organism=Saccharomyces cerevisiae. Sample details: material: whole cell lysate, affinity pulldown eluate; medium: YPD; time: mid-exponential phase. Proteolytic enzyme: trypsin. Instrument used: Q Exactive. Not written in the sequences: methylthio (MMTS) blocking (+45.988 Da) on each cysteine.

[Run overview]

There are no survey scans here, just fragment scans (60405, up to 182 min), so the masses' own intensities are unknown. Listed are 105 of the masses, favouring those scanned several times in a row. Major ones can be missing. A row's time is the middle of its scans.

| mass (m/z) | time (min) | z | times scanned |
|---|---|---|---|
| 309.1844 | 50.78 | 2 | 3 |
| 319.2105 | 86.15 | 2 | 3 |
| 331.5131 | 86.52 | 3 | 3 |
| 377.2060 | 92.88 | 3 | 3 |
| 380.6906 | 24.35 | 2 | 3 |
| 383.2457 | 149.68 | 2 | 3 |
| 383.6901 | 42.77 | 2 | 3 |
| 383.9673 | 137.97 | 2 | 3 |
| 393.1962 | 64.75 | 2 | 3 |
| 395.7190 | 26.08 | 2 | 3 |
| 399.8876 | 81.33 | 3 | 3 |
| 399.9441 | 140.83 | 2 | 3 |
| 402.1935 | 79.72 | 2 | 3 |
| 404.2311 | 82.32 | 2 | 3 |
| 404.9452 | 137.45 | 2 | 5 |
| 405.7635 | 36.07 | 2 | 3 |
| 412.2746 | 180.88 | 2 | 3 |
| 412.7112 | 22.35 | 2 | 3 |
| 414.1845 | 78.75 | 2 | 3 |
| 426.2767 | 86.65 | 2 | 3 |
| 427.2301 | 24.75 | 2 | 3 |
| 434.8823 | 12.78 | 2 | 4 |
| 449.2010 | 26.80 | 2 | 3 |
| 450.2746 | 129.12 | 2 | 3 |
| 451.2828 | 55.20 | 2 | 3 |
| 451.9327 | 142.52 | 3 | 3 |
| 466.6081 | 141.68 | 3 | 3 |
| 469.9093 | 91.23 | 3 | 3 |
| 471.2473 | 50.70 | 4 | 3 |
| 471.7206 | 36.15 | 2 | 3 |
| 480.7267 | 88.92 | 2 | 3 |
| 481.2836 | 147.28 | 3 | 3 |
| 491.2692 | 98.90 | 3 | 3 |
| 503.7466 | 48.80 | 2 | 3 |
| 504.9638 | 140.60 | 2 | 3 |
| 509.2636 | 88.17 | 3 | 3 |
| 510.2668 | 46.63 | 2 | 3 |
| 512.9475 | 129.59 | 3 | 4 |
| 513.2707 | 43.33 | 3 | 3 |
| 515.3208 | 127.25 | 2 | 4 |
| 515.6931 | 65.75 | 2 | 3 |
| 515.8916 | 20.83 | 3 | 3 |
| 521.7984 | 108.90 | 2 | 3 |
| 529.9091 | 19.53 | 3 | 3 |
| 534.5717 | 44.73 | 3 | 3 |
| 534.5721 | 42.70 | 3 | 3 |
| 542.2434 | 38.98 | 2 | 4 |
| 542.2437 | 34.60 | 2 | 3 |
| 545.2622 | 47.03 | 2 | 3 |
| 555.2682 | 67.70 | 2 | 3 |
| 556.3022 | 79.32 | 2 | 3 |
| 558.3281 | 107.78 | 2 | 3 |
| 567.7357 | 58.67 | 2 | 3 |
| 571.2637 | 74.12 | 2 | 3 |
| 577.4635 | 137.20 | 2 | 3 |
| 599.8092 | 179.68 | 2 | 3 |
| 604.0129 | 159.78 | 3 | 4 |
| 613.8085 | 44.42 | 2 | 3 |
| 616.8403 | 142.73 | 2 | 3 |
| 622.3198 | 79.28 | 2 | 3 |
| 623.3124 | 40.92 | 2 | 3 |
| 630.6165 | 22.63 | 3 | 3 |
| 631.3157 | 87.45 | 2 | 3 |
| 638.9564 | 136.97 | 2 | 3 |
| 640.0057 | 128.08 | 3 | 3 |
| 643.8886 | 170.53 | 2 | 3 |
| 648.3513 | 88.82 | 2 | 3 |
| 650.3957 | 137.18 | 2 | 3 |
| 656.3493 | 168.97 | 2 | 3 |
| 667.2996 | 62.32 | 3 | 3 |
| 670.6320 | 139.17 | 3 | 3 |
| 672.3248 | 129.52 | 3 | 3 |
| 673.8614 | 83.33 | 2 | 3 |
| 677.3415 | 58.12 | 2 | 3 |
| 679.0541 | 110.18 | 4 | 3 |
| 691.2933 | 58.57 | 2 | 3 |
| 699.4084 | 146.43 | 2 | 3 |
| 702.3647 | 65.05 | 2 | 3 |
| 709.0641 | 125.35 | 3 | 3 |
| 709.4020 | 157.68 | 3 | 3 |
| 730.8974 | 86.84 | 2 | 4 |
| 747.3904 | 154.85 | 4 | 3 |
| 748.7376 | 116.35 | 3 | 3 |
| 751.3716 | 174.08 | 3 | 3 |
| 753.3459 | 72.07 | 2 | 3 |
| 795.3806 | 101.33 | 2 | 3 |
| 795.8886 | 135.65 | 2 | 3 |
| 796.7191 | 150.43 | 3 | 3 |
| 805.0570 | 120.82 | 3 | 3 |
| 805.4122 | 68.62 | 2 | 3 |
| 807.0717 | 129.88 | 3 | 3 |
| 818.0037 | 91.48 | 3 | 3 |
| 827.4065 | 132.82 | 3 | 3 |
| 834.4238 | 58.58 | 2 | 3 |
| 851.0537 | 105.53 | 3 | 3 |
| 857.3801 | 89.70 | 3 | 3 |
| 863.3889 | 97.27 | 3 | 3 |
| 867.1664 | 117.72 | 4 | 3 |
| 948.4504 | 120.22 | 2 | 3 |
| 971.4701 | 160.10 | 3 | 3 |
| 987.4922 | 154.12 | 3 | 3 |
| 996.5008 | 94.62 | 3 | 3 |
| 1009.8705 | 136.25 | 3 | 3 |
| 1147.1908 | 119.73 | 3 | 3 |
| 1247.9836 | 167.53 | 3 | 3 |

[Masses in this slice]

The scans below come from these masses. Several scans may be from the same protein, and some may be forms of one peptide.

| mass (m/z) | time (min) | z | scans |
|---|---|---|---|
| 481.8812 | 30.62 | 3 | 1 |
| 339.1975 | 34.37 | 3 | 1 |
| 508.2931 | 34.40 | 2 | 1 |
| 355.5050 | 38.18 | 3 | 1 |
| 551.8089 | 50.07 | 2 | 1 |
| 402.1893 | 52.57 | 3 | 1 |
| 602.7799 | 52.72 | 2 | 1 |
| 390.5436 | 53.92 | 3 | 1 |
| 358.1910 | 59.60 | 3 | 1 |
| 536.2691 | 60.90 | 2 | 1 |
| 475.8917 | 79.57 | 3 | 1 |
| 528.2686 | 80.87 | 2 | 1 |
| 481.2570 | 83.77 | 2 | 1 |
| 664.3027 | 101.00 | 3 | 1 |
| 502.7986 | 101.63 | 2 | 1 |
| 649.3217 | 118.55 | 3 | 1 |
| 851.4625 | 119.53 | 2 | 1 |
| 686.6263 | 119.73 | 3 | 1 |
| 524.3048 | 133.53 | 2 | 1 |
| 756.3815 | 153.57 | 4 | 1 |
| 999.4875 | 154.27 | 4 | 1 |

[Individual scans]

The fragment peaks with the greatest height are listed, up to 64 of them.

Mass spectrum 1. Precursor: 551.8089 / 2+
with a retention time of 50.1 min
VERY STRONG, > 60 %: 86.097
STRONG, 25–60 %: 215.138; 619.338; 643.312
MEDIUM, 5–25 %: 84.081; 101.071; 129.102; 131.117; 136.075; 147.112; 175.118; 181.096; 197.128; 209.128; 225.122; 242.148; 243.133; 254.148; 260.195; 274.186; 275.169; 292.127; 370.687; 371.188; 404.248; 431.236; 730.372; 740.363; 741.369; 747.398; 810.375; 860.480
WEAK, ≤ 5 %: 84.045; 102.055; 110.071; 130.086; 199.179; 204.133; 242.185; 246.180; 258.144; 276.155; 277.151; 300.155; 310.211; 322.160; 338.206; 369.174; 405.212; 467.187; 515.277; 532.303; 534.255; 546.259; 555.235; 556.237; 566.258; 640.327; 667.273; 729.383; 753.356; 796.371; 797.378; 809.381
Peaks accounted for: 147.112 is y1, 246.180 is y2, 404.248 is y4, 532.303 is y5, 619.338 is y6, 747.398 is y7, 860.480 is y8, 243.133 is b2, 129.102 is y1-18, 130.086 is y1-17, 515.277 is y5-17, 258.144 is y5-17^2, 729.383 is y7-18, 730.372 is y7-17, 225.122 is b2-18, 338.206 is b3-18, 102.055 is a1, 215.138 is a2, 242.148 is internal IQ, 84.045 is E-18 immonium, 84.081 is K-17 immonium, 86.097 is L/I immonium, 101.071 is Q immonium
Match: ELIQSQGTVK
Certainty: almost certain

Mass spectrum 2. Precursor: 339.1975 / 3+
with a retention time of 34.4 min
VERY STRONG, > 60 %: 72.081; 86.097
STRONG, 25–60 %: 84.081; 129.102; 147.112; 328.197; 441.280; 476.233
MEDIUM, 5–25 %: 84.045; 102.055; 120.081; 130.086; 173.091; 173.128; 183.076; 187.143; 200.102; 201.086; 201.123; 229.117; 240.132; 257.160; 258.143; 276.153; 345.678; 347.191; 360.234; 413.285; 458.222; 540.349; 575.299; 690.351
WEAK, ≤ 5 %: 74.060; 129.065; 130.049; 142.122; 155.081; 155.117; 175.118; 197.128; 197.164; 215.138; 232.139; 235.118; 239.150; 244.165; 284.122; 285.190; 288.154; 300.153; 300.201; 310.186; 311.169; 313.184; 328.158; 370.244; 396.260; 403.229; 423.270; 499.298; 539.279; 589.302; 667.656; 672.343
Peaks accounted for: 147.112 is y1, 74.060 is y1^2, 276.153 is y2, 347.191 is y3, 476.233 is y4, 575.299 is y5, 288.154 is y5^2, 257.160 is b3, 328.197 is b4, 441.280 is b5, 540.349 is b6, 129.102 is y1-18, 130.086 is y1-17, 258.143 is y2-18, 458.222 is y4-18, 239.150 is b3-18, 240.132 is b3-17, 120.081 is b3-18^2, 310.186 is b4-18, 311.169 is b4-17, 423.270 is b5-18, 300.201 is a4, 413.285 is a5, 129.065 is internal GA, 173.091 is internal EA-28, 183.076 is internal EA-18, 200.102 is internal GAA, 201.086 is internal EA, 201.123 is internal VE-28, 229.117 is internal VE, 300.153 is internal VEA, 313.184 is internal GAAI, 72.081 is V immonium, 84.045 is E-18 immonium, 84.081 is K-17 immonium, 86.097 is L/I immonium, 102.055 is E immonium
Match: KGAAIVEAEK
Certainty: almost certain

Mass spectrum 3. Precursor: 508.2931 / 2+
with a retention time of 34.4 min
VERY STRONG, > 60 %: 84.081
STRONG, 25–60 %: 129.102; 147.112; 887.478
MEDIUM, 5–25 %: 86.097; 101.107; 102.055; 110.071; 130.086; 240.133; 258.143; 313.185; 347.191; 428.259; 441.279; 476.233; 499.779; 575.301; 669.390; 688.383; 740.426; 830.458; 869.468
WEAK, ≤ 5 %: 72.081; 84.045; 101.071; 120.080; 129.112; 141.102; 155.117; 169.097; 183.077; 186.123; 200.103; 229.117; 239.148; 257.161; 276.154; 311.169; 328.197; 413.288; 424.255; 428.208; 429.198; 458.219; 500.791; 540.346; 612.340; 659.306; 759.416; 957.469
The same neutral mass as scan 2, at another charge and at about the same time. The peaks in common include that scan's b4, b5, b6, y1, y2, y3, y4 and y5.
Peaks accounted for: 147.112 is y1, 276.154 is y2, 347.191 is y3, 476.233 is y4, 575.301 is y5, 688.383 is y6, 759.416 is y7, 830.458 is y8, 887.478 is y9, 186.123 is b2, 257.161 is b3, 328.197 is b4, 441.279 is b5, 540.346 is b6, 669.390 is b7, 740.426 is b8, 869.468 is b9, 129.102 is y1-18, 130.086 is y1-17, 258.143 is y2-18, 458.219 is y4-18, 169.097 is b2-17, 239.148 is b3-18, 240.133 is b3-17, 311.169 is b4-17, 424.255 is b5-17, 101.107 is a1, 413.288 is a5, 499.779 is parent-17^2, 200.103 is internal GAA, 229.117 is internal VE, 313.185 is internal GAAI, 429.198 is internal VEAE, 72.081 is V immonium, 84.045 is E-18 immonium, 84.081 is K-17 immonium, 86.097 is L/I immonium, 102.055 is E immonium
Match: KGAAIVEAEK
Certainty: almost certain

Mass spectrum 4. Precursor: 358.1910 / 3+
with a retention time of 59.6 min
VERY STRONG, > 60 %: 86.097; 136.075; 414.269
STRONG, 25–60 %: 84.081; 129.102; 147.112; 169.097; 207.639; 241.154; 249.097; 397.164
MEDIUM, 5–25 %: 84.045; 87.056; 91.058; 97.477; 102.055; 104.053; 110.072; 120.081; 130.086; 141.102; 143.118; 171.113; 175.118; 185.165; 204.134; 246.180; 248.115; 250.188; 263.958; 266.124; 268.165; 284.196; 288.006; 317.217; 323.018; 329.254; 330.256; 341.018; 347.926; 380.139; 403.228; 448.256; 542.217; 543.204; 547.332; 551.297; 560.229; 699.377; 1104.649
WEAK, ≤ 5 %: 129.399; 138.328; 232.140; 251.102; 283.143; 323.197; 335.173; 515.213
Peaks accounted for: 147.112 is y1, 246.180 is y2, 317.217 is y3, 414.269 is y4, 207.639 is y4^2, 266.124 is b2, 397.164 is b3, 560.229 is b4, 129.102 is y1-18, 130.086 is y1-17, 248.115 is b2-18, 249.097 is b2-17, 380.139 is b3-17, 542.217 is b4-18, 543.204 is b4-17, 141.102 is internal PA-28, 143.118 is internal AV-28, 169.097 is internal PA, 171.113 is internal AV, 268.165 is internal VPA, 84.045 is Q-17 immonium, 84.081 is K-17 immonium, 104.053 is M immonium, 110.072 is H immonium, 136.075 is Y immonium
Match: QHMYVPAVK
Certainty: almost certain

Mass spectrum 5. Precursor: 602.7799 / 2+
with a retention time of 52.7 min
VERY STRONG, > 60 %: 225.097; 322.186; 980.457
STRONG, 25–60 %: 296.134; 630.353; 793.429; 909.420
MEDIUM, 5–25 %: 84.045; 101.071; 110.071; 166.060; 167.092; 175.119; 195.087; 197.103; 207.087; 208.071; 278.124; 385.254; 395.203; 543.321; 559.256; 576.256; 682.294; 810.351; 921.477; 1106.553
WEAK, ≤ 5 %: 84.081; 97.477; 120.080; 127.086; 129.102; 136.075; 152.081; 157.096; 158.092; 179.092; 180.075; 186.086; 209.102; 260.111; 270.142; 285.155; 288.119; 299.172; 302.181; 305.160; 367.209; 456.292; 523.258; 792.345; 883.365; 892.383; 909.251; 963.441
Peaks accounted for: 175.119 is y1, 322.186 is y2, 682.294 is y5, 810.351 is y6, 909.420 is y7, 980.457 is y8, 559.256 is y9^2, 225.097 is b2, 296.134 is b3, 395.203 is b4, 523.258 is b5, 883.365 is b8, 158.092 is y1-17, 305.160 is y2-17, 792.345 is y6-18, 207.087 is b2-18, 278.124 is b3-18, 197.103 is a2, 367.209 is a4, 209.102 is internal HA, 299.172 is internal AVQ, 84.045 is Q-17 immonium, 101.071 is Q immonium, 110.071 is H immonium, 120.080 is F immonium
Match: SHAVQNMDFR
Certainty: almost certain

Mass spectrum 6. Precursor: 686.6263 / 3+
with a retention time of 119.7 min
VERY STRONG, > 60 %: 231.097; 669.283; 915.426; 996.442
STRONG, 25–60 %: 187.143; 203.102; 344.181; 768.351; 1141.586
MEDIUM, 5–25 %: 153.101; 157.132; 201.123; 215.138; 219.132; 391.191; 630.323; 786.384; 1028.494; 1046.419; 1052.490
Peaks accounted for: 391.191 is y3, 669.283 is y5, 768.351 is y6, 996.442 is y8
Match: QCIMQHFQPMVYDESR
Certainty: highly likely

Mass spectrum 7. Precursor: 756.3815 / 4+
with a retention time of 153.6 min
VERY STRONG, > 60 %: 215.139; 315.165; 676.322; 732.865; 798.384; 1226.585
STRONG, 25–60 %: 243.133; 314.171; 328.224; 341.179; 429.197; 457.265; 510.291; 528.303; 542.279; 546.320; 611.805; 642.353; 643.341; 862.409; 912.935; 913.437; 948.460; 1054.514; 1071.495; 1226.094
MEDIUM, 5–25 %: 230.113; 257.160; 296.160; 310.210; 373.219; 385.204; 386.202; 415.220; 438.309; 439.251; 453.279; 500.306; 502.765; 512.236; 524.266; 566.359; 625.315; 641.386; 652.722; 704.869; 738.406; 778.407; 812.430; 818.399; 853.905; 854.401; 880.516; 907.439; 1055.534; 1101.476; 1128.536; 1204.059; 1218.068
Peaks accounted for: -
Match: unknown

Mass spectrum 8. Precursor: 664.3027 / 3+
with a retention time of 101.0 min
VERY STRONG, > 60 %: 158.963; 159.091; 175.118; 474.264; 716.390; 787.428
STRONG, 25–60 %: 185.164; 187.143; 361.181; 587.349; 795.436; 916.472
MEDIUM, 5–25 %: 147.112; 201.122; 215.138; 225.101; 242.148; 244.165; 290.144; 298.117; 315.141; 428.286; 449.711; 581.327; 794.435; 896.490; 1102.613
Peaks accounted for: 175.118 is y1, 290.144 is y2, 361.181 is y3, 474.264 is y4, 587.349 is y5, 716.390 is y6, 787.428 is y7, 916.472 is y8, 315.141 is b2, 298.117 is b2-17, 159.091 is W immonium
Match: WQSEAEDQTEAEIIADR
Certainty: almost certain

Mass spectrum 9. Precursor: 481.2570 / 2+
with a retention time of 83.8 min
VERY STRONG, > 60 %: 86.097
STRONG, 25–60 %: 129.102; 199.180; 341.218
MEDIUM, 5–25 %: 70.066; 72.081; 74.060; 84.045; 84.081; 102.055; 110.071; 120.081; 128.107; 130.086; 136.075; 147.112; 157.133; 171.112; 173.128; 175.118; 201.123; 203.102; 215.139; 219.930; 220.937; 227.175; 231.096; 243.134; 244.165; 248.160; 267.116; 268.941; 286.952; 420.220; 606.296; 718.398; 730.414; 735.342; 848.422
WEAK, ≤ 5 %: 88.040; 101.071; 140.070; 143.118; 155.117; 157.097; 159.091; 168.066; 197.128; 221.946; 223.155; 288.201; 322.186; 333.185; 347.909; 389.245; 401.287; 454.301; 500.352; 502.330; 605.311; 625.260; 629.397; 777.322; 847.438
Peaks accounted for: 175.118 is y1, 333.185 is y3, 420.220 is y4, 606.296 is y5, 735.342 is y6, 848.422 is y7, 227.175 is b2, 199.180 is a2, 84.045 is E-18 immonium, 86.097 is L/I immonium, 102.055 is E immonium, 159.091 is W immonium
Match: LLEWSSAR
Certainty: highly likely

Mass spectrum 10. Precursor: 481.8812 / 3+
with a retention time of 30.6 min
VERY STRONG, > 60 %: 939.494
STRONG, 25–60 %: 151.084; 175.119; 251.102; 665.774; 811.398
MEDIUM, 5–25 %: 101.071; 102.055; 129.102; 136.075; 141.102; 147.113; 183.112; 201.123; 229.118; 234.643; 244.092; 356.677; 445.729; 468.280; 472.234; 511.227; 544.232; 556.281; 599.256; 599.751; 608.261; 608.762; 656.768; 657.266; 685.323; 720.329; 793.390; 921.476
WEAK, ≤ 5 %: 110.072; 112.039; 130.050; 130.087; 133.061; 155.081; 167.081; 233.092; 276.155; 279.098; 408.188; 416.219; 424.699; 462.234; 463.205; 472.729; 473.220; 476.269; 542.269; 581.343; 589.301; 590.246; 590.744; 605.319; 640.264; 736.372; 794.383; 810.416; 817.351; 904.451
Peaks accounted for: 175.119 is y1, 468.280 is y3, 234.643 is y3^2, 356.677 is y5^2, 544.232 is y8^2, 608.261 is y9^2, 665.774 is y10^2, 229.118 is b2, 599.751 is y9-17^2, 656.768 is y10-18^2, 657.266 is y10-17^2, 201.123 is a2, 101.071 is Q immonium, 102.055 is E immonium, 110.072 is H immonium, 608.762 is y9^2 M+1
Match: IDQMEDEDHRR
Certainty: almost certain

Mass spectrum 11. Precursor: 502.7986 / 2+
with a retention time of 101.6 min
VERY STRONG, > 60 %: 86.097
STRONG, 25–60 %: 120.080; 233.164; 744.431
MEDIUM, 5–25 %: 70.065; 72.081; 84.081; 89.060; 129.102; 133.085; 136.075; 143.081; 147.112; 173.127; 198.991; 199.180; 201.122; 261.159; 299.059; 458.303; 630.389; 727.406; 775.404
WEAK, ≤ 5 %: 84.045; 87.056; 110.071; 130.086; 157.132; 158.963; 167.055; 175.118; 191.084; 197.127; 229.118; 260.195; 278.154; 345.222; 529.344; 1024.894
Peaks accounted for: 175.118 is y1, 345.222 is y3, 458.303 is y4, 529.344 is y5, 630.389 is y6, 744.431 is y7, 261.159 is b2, 727.406 is y7-17, 233.164 is a2, 86.097 is L/I immonium, 87.056 is N immonium, 120.080 is F immonium
Match: FINTALLGR
Certainty: almost certain

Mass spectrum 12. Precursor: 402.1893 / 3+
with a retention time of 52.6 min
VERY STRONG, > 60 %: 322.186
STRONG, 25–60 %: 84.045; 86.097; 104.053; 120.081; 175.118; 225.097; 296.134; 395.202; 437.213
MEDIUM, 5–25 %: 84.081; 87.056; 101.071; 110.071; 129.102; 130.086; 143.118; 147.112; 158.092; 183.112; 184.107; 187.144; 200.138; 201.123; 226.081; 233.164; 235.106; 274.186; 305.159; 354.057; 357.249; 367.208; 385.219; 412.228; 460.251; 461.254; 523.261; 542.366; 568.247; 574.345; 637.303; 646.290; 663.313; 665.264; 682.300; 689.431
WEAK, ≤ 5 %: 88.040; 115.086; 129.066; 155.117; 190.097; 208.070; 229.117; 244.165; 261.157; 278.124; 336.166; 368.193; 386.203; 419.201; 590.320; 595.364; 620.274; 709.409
The same neutral mass as scan 5, at another charge and at about the same time. Recurring here: scan 5's b2, b3, b4, b5, y1, y2 and y5.
Peaks accounted for: 175.118 is y1, 322.186 is y2, 437.213 is y3, 568.247 is y4, 682.300 is y5, 225.097 is b2, 296.134 is b3, 395.202 is b4, 523.261 is b5, 637.303 is b6, 158.092 is y1-17, 305.159 is y2-17, 419.201 is y3-18, 665.264 is y5-17, 278.124 is b3-18, 620.274 is b6-17, 367.208 is a4, 84.045 is Q-17 immonium, 87.056 is N immonium, 88.040 is D immonium, 101.071 is Q immonium, 104.053 is M immonium, 110.071 is H immonium, 120.081 is F immonium
Match: SHAVQNMDFR
Certainty: almost certain

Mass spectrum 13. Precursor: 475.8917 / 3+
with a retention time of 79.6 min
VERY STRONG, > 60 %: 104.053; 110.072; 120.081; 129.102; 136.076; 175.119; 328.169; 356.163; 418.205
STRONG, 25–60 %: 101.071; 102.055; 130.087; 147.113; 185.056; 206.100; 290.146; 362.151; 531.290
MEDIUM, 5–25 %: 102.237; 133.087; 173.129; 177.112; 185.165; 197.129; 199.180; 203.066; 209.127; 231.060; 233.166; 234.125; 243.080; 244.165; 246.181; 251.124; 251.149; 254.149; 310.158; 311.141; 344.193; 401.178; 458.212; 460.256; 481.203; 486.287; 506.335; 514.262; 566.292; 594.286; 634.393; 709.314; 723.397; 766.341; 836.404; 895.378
Peaks accounted for: 175.119 is y1, 290.146 is y2, 418.205 is y3, 531.290 is y4, 231.060 is b2, 481.203 is b4, 594.286 is b5, 709.314 is b6, 766.341 is b7, 895.378 is b8, 401.178 is y3-17, 514.262 is y4-17, 203.066 is a2, 566.292 is a5, 101.071 is Q immonium, 102.055 is E immonium, 110.072 is H immonium
Match: DDLHLDGELQDR
Certainty: almost certain

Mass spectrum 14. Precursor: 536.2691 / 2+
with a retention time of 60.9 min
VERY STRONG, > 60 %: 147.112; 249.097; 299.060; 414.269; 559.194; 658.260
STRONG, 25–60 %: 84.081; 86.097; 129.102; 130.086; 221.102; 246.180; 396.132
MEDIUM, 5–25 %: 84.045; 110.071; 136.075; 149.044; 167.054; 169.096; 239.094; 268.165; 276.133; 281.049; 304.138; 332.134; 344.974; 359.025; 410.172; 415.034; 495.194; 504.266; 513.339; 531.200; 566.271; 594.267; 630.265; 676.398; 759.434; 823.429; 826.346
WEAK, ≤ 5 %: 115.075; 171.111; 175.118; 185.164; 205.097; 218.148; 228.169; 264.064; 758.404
Relative to scan 4, this peptide measures about 1.03 Da lighter. Recurring here: that scan's y1, y2 and y4. Shifted by that mass: that scan's b3 to 396.132, b4 to 559.194.
Peaks accounted for: 147.112 is y1, 246.180 is y2, 414.269 is y4, 513.339 is y5, 676.398 is y6, 823.429 is y7, 249.097 is b2, 396.132 is b3, 559.194 is b4, 658.260 is b5, 826.346 is b7, 129.102 is y1-18, 130.086 is y1-17, 228.169 is y2-18, 759.434 is y7-64, 332.134 is b3-64, 495.194 is b4-64, 594.267 is b5-64, 84.045 is a1, 221.102 is a2, 531.200 is a4, 630.265 is a5, 504.266 is parent-64^2, 169.096 is internal PA, 171.111 is internal AV, 268.165 is internal VPA, 410.172 is internal M(ox)YV, 84.081 is K-17 immonium, 110.071 is H immonium, 136.075 is Y immonium
Match: (pyro)-QHM(ox)YVPAVK
Certainty: almost certain

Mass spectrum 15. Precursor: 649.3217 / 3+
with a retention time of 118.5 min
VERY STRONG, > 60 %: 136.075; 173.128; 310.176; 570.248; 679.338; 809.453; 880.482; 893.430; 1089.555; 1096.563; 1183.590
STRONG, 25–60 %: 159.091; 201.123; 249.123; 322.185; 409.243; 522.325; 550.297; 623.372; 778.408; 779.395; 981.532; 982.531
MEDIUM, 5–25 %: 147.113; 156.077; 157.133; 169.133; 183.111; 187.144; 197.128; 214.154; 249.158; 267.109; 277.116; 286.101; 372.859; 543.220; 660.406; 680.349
Peaks accounted for: 322.185 is y2, 550.297 is y4, 679.338 is y5, 778.408 is y6, 893.430 is y7, 1089.555 is y9, 277.116 is b2, 543.220 is b4, 249.123 is a2, 159.091 is W immonium
Match: FEEHWKPVDVEVEFR
Certainty: almost certain
Looks chimeric with: LSDTAWTIVYK, charge 2, m/z 648.85; its peaks: 147.113 is y1, 201.123 is b2, 310.176 is y2, 409.243 is y3, 522.325 is y4, 623.372 is y5, 809.453 is y6, 981.532 is y8, 1096.563 is y9, 1183.590 is y10

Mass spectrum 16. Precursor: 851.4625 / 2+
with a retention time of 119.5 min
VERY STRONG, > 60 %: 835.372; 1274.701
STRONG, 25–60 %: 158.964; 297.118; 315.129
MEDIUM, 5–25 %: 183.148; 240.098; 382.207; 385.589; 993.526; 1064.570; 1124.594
Peaks accounted for: 993.526 is y9, 1064.570 is y10, 1274.701 is y12, 315.129 is b3, 240.098 is b2-18, 297.118 is b3-18
Match: EQGLPLAGSQGIYQLK
Certainty: highly likely

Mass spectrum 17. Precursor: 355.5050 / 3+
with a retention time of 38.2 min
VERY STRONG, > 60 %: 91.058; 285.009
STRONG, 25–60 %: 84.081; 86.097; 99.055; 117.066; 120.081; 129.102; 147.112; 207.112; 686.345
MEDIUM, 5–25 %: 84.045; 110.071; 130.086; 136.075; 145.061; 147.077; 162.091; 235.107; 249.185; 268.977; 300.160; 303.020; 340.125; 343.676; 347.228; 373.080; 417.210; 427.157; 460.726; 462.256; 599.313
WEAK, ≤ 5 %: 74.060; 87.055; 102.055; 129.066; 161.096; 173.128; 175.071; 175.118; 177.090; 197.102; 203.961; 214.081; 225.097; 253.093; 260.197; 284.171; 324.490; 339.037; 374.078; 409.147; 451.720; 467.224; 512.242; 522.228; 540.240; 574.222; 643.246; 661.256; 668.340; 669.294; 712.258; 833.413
Peaks accounted for: 147.112 is y1, 74.060 is y1^2, 260.197 is y2, 347.228 is y3, 462.256 is y4, 599.313 is y5, 300.160 is y5^2, 686.345 is y6, 343.676 is y6^2, 833.413 is y7, 417.210 is y7^2, 460.726 is y8^2, 145.061 is b2, 129.102 is y1-18, 130.086 is y1-17, 668.340 is y6-18, 451.720 is y8-18^2, 214.081 is b3-18, 117.066 is a2, 340.125 is internal SHD, 427.157 is internal SHDS, 84.081 is K-17 immonium, 86.097 is L/I immonium, 110.071 is H immonium, 120.081 is F immonium
Match: GSSFSHDSIK
Certainty: almost certain

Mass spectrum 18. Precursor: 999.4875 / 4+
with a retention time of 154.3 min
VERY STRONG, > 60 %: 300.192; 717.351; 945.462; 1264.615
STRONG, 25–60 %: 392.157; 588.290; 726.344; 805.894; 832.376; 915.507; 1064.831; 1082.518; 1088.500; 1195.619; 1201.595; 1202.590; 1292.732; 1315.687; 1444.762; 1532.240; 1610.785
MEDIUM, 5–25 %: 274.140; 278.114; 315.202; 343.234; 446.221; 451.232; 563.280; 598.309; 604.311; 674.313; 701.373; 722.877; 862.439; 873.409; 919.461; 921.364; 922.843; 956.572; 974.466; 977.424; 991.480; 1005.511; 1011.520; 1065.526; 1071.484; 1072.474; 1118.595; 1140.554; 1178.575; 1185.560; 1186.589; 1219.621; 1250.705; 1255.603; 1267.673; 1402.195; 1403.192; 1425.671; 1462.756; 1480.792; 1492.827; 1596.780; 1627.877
Peaks accounted for: 717.351 is y6, 832.376 is y7, 945.462 is y8, 1082.518 is y9, 1195.619 is y10, 598.309 is y10^2, 1425.671 is y12, 1610.785 is y14, 805.894 is y14^2, 862.439 is y15^2, 919.461 is y16^2, 1011.520 is y18^2, 1264.615 is y22^2, 1402.195 is y24^2, 300.192 is b3, 1178.575 is y10-17, 1255.603 is y22-18^2, 674.313 is b6-17, 392.157 is internal YNN
Match: SIVYNNIEGSDFKPYMDALNIGKDDLHLDGELQDR
Certainty: highly likely

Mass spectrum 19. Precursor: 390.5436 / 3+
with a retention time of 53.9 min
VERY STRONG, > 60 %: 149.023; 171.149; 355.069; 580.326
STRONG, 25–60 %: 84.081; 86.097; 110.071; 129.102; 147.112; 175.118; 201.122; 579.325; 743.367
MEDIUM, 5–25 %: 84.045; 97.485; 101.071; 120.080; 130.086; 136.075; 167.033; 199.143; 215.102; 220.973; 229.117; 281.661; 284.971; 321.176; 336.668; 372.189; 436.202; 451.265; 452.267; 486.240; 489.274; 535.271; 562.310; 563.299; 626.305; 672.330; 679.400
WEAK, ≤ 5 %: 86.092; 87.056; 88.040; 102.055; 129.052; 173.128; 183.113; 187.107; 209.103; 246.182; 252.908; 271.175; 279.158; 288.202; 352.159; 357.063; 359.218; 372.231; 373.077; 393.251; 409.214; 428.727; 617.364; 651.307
Peaks accounted for: 147.112 is y1, 321.176 is y3, 436.202 is y4, 535.271 is y5, 672.330 is y6, 336.668 is y6^2, 743.367 is y7, 372.189 is y7^2, 428.727 is y8^2, 486.240 is y9^2, 199.143 is b2, 129.102 is y1-18, 130.086 is y1-17, 171.149 is a2, 352.159 is internal HVD, 84.081 is K-17 immonium, 86.097 is L/I immonium, 88.040 is D immonium, 110.071 is H immonium
Match: VVDIAHVDSSK
Certainty: almost certain

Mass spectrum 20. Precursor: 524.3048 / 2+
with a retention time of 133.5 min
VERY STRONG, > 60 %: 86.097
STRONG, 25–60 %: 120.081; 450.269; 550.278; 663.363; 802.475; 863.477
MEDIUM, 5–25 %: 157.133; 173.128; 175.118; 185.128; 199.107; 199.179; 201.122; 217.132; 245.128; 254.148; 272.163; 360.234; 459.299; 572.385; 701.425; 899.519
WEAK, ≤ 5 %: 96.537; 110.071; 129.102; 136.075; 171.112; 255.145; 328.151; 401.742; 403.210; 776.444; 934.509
Peaks accounted for: 175.118 is y1, 403.210 is y3, 550.278 is y4, 663.363 is y5, 863.477 is y7, 934.509 is y8, 185.128 is b2, 272.163 is b3, 255.145 is y2-17, 254.148 is b3-18, 157.133 is a2, 173.128 is internal SI-28, 201.122 is internal SI, 86.097 is L/I immonium, 120.081 is F immonium
Match: LASILFMPR
Certainty: almost certain

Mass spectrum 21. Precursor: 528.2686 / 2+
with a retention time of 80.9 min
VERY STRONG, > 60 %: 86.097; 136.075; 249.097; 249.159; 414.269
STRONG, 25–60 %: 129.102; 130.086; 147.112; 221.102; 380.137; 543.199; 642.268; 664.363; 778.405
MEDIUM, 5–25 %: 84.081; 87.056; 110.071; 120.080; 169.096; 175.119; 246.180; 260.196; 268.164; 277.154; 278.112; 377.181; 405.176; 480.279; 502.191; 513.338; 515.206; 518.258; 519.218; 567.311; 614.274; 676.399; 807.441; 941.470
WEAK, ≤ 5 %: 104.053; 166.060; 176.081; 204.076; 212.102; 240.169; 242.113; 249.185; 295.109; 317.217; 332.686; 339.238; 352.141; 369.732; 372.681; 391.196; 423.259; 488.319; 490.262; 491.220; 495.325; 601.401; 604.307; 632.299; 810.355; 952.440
Relative to scan 14, the neutral mass is about 16.00 Da lighter. Recurring here: that scan's b2, y1, y2, y4, y5 and y6. Moved by the same mass: scan 14's b3 to 380.137, b4 to 543.199, b5 to 642.268, b7 to 810.355, y7 to 807.441.
Peaks accounted for: 147.112 is y1, 246.180 is y2, 317.217 is y3, 414.269 is y4, 513.338 is y5, 676.399 is y6, 807.441 is y7, 249.097 is b2, 380.137 is b3, 543.199 is b4, 642.268 is b5, 810.355 is b7, 129.102 is y1-18, 130.086 is y1-17, 221.102 is a2, 352.141 is a3, 515.206 is a4, 614.274 is a5, 169.096 is internal PA, 268.164 is internal VPA, 295.109 is internal MY, 84.081 is K-17 immonium, 104.053 is M immonium, 110.071 is H immonium, 136.075 is Y immonium
Match: (pyro)-QHMYVPAVK
Certainty: almost certain
Looks chimeric with: LYNPSGYIK, charge 2, m/z 527.78; its peaks: 260.196 is y2, 277.154 is b2, 391.196 is b3, 423.259 is y3, 480.279 is y4, 567.311 is y5, 632.299 is b6, 664.363 is y6, 778.405 is y7, 941.470 is y8

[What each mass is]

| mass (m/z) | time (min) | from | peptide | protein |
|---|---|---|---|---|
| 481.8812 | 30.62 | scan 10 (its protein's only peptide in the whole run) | IDQMEDEDHRR | FUN26 (rests on one peptide) |
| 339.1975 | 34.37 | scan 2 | KGAAIVEAEK | YLR413W |
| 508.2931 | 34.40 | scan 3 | KGAAIVEAEK | YLR413W |
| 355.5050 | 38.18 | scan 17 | GSSFSHDSIK | REP1 |
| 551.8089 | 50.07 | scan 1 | ELIQSQGTVK | REP1 |
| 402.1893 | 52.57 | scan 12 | SHAVQNMDFR | YLR413W |
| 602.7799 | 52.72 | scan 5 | SHAVQNMDFR | YLR413W |
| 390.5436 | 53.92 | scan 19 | VVDIAHVDSSK | RAM1 |
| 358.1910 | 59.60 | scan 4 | QHMYVPAVK | YLR413W |
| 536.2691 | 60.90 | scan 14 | (pyro)-QHM(ox)YVPAVK | YLR413W |
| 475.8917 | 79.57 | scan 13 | DDLHLDGELQDR | YLR413W |
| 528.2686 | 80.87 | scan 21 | (pyro)-QHMYVPAVK | YLR413W |
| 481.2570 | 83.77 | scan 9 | LLEWSSAR | RAM1 |
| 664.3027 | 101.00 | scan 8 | WQSEAEDQTEAEIIADR | REP1 |
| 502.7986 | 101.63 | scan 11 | FINTALLGR | RAM1 |
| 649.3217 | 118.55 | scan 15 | FEEHWKPVDVEVEFR | REP1 |
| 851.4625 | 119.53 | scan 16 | EQGLPLAGSQGIYQLK | NTA1 |
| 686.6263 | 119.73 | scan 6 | QCIMQHFQPMVYDESR | REP1 |
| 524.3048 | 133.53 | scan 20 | LASILFMPR | YSC83 |
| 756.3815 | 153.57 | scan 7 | unassigned | - |
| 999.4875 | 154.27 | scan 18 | SIVYNNIEGSDFKPYMDALNIGKDDLHLDGELQDR | YLR413W |

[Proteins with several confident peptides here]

- Scans 1, 6, 8, 15 and 17: 5 peptides of Partitioning protein REP1 (REP1, P03871). These scans cover residues 12-27, 262-278, 306-315, 319-328 and 349-363 of its 373 residues.
- Scans 2, 3, 4, 5, 12, 13, 14, 18 and 21: 5 peptides of Cell membrane protein YLR413W (YLR413W, Q06689). These scans cover residues 477-530 and 638-647 of its 675 residues.
- Scans 9, 11 and 19: 3 peptides of Protein farnesyltransferase subunit beta (RAM1, P22007). These scans cover residues 14-22, 30-40 and 283-290 of its 431 residues.